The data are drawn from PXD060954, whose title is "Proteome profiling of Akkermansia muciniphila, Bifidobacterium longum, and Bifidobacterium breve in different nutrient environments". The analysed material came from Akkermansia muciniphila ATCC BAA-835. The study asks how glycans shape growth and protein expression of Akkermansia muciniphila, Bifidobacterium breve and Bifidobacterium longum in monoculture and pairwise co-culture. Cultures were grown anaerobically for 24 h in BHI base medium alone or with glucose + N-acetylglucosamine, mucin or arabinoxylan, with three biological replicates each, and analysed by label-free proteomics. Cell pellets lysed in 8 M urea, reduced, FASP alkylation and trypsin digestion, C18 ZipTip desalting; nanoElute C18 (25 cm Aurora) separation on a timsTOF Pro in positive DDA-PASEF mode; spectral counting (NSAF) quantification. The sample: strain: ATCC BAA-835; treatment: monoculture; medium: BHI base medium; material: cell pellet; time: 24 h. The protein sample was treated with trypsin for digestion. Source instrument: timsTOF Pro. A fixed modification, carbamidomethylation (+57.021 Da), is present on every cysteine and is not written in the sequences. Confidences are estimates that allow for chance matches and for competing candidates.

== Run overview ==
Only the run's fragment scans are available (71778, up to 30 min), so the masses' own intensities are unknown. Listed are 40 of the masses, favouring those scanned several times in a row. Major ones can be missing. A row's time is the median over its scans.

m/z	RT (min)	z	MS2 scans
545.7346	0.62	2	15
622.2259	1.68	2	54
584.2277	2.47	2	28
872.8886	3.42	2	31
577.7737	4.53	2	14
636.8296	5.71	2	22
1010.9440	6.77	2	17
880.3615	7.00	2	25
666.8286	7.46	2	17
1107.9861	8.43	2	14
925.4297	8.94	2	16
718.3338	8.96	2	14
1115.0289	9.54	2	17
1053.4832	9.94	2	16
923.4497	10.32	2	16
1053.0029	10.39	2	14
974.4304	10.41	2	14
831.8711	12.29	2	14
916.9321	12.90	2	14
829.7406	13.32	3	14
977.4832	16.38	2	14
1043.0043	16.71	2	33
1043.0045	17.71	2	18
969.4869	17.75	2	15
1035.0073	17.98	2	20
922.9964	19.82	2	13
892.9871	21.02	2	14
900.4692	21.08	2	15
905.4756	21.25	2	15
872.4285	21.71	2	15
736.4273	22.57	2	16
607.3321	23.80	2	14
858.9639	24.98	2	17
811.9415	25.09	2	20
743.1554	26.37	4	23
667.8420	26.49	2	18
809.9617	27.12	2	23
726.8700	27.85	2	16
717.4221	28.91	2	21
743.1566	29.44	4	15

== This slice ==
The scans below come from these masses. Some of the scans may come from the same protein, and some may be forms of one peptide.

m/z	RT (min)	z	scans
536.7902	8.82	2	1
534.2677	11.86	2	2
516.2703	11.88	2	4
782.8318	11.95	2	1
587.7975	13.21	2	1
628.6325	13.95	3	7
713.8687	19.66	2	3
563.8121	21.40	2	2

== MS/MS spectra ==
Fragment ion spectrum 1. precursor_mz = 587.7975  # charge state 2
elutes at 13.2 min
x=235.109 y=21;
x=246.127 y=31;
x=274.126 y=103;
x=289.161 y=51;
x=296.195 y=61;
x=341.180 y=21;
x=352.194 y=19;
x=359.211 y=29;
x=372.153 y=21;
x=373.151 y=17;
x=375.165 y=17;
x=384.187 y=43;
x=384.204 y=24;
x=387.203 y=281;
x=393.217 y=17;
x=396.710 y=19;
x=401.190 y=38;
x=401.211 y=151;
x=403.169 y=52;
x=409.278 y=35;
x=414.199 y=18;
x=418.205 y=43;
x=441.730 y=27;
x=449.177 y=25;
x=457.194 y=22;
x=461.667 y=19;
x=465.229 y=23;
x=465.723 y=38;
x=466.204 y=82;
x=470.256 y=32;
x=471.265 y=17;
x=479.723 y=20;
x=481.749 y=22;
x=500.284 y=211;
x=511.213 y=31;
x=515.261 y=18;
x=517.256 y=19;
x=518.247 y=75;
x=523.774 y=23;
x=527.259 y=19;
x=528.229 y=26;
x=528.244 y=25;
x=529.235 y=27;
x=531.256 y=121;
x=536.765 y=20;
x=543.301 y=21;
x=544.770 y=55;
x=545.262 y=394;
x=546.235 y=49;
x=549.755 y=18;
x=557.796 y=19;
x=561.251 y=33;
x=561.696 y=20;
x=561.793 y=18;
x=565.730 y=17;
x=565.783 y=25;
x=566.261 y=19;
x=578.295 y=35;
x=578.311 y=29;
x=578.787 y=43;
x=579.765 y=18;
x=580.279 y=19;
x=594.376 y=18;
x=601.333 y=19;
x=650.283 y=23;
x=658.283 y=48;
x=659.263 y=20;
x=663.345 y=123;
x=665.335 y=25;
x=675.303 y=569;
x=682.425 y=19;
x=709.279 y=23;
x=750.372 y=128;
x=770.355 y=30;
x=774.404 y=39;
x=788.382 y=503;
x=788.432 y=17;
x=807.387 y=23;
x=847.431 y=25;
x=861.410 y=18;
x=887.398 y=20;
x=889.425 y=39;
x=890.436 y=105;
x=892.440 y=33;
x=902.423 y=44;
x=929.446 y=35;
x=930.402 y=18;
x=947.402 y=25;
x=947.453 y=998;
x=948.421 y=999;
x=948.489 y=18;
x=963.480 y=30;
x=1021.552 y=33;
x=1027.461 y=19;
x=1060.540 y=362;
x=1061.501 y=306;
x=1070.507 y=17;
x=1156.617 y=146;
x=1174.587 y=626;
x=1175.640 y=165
Ions assigned:
- 289.16: y2
- 418.21: y3
- 675.30: y5
- 788.38: y6
- 948.42: y7
- 1061.50: y8
- 531.26: y8²⁺
- 387.20: b3
- 500.28: b4
- 528.24: y4-H2O
- 529.24: y4-NH3
- 658.28: y5-NH3
- 930.40: y7-H2O
- 466.20: y7-NH3²⁺
- 359.21: a3
- 578.79: precursor-H2O²⁺
- 1174.59: precursor
- 372.15: int(QEN)
Putative peptide: ILCLEQENR [confident]
From: Glycosyl transferase family 2 (Amuc_0943, B2UQP0)

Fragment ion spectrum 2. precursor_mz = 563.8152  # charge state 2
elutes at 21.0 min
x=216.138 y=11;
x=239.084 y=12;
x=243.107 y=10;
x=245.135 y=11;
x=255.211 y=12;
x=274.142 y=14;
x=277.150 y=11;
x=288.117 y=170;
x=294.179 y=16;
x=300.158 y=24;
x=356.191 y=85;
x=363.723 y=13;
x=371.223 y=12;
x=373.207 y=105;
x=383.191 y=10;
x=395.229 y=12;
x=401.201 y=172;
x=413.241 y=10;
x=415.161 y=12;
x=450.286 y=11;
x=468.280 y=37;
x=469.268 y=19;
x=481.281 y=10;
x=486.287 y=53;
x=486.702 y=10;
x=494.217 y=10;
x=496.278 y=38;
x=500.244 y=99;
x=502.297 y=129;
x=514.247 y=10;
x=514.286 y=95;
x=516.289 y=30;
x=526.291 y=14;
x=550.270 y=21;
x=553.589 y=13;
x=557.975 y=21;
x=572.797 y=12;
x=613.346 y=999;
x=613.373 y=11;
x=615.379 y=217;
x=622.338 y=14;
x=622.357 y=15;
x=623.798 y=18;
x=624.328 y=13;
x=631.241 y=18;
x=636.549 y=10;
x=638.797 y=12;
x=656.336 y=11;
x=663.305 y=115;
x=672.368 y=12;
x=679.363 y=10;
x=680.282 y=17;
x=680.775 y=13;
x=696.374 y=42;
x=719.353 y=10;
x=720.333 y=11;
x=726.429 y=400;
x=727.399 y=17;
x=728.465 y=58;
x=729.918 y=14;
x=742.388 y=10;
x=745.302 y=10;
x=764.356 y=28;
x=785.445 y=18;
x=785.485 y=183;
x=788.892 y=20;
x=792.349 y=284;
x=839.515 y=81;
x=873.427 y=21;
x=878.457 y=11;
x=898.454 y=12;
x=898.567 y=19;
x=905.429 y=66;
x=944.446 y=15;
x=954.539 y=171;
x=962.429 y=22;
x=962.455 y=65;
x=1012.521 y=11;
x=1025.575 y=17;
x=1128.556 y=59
Ions assigned:
- 516.29: y4
- 613.35: y5
- 726.43: y6
- 839.52: y7
- 954.54: y8
- 1025.58: y9
- 288.12: b3
- 401.20: b4
- 514.29: b5
- 383.19: b4-H2O
- 496.28: b5-H2O
- 373.21: a4
- 486.29: a5
Putative peptide: TADILPMIPR [confident]
From: Glycosyl transferase family 2 (Amuc_0943, B2UQP0)

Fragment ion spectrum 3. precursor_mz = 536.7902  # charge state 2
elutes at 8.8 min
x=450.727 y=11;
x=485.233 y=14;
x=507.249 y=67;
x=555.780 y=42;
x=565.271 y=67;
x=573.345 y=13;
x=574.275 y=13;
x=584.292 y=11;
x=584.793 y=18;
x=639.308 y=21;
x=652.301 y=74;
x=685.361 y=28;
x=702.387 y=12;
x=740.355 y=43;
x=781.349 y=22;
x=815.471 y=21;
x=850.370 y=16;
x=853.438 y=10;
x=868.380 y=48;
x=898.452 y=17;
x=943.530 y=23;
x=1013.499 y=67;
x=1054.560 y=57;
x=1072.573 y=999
Ions assigned:
- 573.35: y4
- 702.39: y5
- 815.47: y6
- 943.53: y7
- 898.45: b7
- 685.36: y5-NH3
- 1072.57: precursor
Putative peptide: EQLEEIRR [probable]
From: Glycosyl transferase family 2 (Amuc_0943, B2UQP0)

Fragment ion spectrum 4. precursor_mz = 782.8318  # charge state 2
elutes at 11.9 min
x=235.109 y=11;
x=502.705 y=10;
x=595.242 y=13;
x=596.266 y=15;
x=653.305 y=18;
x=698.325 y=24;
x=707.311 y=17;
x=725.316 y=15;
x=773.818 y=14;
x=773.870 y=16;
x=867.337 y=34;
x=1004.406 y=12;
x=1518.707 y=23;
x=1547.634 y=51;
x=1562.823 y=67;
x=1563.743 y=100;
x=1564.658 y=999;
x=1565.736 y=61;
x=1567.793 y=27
Ions assigned:
- 707.31: y6
- 867.34: y7
- 1004.41: y8
- 502.71: y8²⁺
- 595.24: y10²⁺
- 725.32: y12²⁺
- 698.33: b6
- 235.11: a2
- 773.82: precursor-H2O²⁺
- 1564.66: precursor
Putative peptide: DFLNAHCTAAECR [probable]
From: Glycosyl transferase family 2 (Amuc_0943, B2UQP0)

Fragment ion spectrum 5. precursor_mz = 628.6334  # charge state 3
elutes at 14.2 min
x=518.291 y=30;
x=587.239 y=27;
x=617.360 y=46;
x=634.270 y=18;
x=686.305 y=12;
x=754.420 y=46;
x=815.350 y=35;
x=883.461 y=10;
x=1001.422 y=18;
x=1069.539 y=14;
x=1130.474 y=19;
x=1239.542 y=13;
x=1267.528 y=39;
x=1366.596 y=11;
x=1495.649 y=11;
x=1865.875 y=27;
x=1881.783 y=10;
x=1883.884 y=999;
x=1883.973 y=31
Ions assigned:
- 518.29: y4
- 617.36: y5
- 754.42: y6
- 883.46: y7
- 1069.54: y8
- 587.24: b5
- 686.31: b6
- 815.35: b7
- 1001.42: b8
- 1130.47: b9
- 1267.53: b10
- 634.27: b10²⁺
- 1366.60: b11
- 1495.65: b12
- 1239.54: a10
- 1883.88: precursor
Putative peptide: AERDDVEWEHVELTR [confident]
From: Uncharacterized protein (Amuc_0570, B2UPD0)

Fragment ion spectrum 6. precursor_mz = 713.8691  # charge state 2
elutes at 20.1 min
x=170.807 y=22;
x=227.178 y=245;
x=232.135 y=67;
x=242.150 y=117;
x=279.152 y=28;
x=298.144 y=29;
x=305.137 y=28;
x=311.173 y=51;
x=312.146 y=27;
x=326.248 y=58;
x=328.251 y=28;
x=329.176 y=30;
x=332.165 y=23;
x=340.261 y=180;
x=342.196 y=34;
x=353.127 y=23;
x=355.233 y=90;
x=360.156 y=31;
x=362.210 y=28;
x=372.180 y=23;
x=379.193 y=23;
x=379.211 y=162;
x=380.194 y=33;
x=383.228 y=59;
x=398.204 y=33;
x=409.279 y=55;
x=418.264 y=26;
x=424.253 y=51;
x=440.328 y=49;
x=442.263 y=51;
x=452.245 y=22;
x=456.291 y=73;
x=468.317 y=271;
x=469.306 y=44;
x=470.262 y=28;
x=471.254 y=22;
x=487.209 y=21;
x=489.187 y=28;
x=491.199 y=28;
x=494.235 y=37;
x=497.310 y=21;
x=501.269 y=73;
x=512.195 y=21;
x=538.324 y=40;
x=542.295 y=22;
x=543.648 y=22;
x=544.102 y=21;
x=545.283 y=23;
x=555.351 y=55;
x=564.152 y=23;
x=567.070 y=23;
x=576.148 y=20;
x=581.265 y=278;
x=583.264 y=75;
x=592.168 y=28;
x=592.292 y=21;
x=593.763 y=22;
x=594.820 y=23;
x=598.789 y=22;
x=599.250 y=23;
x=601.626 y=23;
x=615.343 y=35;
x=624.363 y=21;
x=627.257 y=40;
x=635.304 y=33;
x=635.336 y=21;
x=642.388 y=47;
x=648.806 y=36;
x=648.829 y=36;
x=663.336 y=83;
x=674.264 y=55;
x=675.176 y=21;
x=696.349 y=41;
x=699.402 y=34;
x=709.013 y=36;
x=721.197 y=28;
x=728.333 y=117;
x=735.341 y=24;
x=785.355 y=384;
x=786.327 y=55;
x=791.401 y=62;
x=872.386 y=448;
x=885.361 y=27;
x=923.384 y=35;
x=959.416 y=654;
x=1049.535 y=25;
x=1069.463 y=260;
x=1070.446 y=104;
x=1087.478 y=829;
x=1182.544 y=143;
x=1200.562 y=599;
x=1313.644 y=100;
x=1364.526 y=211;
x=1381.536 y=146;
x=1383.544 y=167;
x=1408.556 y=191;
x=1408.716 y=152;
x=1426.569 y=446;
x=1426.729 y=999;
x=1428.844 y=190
Ions assigned:
- 379.21: y3
- 494.24: y4
- 581.27: y5
- 728.33: y6
- 785.36: y7
- 872.39: y8
- 959.42: y9
- 1087.48: y10
- 1200.56: y11
- 1313.64: y12
- 227.18: b2
- 340.26: b3
- 468.32: b4
- 555.35: b5
- 642.39: b6
- 699.40: b7
- 1069.46: y10-H2O
- 1070.45: y10-NH3
- 1182.54: y11-H2O
- 648.81: y12-NH3²⁺
- 538.32: b5-NH3
- 624.36: b6-H2O
- 1426.73: precursor
- 242.15: int(LQ)
- 355.23: int(LLQ)
- 442.26: int(LLQS)
Putative peptide: LLLQSSGFSDFGR [confident]
From: Glycosyl transferase family 2 (Amuc_0943, B2UQP0)

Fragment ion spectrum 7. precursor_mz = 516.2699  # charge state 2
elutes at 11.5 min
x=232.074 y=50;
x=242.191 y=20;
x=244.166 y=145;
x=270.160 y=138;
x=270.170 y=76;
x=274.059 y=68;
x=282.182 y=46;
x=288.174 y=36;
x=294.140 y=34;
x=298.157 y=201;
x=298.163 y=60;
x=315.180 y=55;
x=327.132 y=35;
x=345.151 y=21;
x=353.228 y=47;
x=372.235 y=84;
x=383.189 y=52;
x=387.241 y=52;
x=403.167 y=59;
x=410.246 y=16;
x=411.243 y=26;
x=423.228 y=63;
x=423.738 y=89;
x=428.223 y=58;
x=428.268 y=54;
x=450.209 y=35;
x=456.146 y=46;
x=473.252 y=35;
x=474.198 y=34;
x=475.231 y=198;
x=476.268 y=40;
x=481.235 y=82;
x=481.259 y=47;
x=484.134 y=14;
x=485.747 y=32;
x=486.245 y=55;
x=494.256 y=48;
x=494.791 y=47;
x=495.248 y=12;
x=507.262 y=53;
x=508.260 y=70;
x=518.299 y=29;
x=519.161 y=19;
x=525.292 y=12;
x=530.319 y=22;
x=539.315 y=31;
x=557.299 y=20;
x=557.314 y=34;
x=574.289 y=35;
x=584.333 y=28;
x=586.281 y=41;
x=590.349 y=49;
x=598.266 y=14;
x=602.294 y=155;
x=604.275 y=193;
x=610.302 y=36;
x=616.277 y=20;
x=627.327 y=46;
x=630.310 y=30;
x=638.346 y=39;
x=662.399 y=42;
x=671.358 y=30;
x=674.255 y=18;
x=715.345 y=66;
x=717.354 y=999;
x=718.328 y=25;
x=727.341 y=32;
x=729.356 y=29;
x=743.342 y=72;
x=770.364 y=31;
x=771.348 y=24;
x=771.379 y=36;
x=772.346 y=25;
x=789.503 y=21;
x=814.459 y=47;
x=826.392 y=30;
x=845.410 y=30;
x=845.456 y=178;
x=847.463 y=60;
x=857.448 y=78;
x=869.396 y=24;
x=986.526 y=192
Ions assigned:
- 244.17: y2
- 475.23: y4
- 604.28: y5
- 717.35: y6
- 845.46: y7
- 423.23: y7²⁺
- 315.18: b2
- 428.27: b3
- 557.31: b4
- 298.16: b2-NH3
- 411.24: b3-NH3
- 770.36: b6-H2O
- 771.35: b6-NH3
- 507.26: precursor-H2O²⁺
- 232.07: int(CA)
- 403.17: int(LEC)
- 474.20: int(LECA)
Putative peptide: WKLECAPK [confident]
From: Uncharacterized protein (Amuc_0570, B2UPD0)

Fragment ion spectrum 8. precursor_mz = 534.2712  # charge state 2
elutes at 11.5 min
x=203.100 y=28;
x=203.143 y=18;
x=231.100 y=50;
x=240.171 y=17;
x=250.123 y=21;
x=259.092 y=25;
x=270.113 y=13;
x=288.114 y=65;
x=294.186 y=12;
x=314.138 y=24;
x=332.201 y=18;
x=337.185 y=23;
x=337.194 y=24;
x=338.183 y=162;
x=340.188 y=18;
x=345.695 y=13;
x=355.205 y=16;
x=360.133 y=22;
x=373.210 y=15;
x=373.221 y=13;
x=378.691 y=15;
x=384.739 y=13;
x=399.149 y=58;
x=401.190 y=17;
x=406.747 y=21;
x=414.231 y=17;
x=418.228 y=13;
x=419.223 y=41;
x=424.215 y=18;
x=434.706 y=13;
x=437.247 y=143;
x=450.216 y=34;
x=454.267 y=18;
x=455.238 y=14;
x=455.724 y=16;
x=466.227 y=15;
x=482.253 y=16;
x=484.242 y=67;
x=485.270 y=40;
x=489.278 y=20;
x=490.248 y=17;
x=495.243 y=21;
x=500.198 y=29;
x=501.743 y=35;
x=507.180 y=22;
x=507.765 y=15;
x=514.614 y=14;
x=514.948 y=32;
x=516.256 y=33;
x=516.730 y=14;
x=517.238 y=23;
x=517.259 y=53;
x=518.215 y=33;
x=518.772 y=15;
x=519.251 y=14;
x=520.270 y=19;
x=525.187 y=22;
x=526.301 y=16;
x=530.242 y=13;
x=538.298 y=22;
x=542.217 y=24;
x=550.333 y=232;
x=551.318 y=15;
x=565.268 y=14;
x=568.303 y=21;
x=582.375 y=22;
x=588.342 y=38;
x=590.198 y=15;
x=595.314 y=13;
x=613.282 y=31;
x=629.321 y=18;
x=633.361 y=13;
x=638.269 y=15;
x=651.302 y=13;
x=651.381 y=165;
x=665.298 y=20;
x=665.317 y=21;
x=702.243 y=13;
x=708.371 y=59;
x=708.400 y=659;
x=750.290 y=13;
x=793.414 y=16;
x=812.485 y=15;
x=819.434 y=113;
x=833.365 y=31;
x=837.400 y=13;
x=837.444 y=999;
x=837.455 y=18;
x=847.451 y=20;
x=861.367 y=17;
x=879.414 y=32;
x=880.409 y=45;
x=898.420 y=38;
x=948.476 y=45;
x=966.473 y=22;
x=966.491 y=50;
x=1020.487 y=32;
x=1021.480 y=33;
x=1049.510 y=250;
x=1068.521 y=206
Ions assigned:
- 338.18: y2
- 437.25: y3
- 550.33: y4
- 651.38: y5
- 708.40: y6
- 837.44: y7
- 419.22: y7²⁺
- 966.49: y8
- 231.10: b2
- 518.22: b5
- 633.36: y5-H2O
- 345.70: y6-H2O²⁺
- 819.43: y7-H2O
- 948.48: y8-H2O
- 399.15: b4-H2O
- 500.20: b5-H2O
- 613.28: b6-H2O
- 203.10: a2
- 259.09: int(EE)
Putative peptide: TEEGTLVYR [confident]
From: Uncharacterized protein (Amuc_0570, B2UPD0)

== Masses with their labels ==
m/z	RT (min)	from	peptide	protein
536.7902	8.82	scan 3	EQLEEIRR	Glycosyl transferase family 2 (B2UQP0)
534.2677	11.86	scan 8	TEEGTLVYR	Uncharacterized protein (B2UPD0)
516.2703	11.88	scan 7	WKLECAPK	Uncharacterized protein (B2UPD0)
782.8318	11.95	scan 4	DFLNAHCTAAECR	Glycosyl transferase family 2 (B2UQP0)
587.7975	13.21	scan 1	ILCLEQENR	Glycosyl transferase family 2 (B2UQP0)
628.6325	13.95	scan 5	AERDDVEWEHVELTR	Uncharacterized protein (B2UPD0)
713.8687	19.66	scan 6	LLLQSSGFSDFGR	Glycosyl transferase family 2 (B2UQP0)
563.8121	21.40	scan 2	TADILPMIPR	Glycosyl transferase family 2 (B2UQP0)

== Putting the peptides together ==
- Scans 1, 2, 3, 4 and 6: 5 peptides of Glycosyl transferase family 2 (Amuc_0943, B2UQP0). These scans cover residues 66-74, 206-215, 269-281, 291-303 and 340-347 of its 351 residues.
- Scans 5, 7 and 8: 3 peptides of Uncharacterized protein (Amuc_0570, B2UPD0). These scans cover residues 10-18, 26-33 and 37-51 of its 100 residues.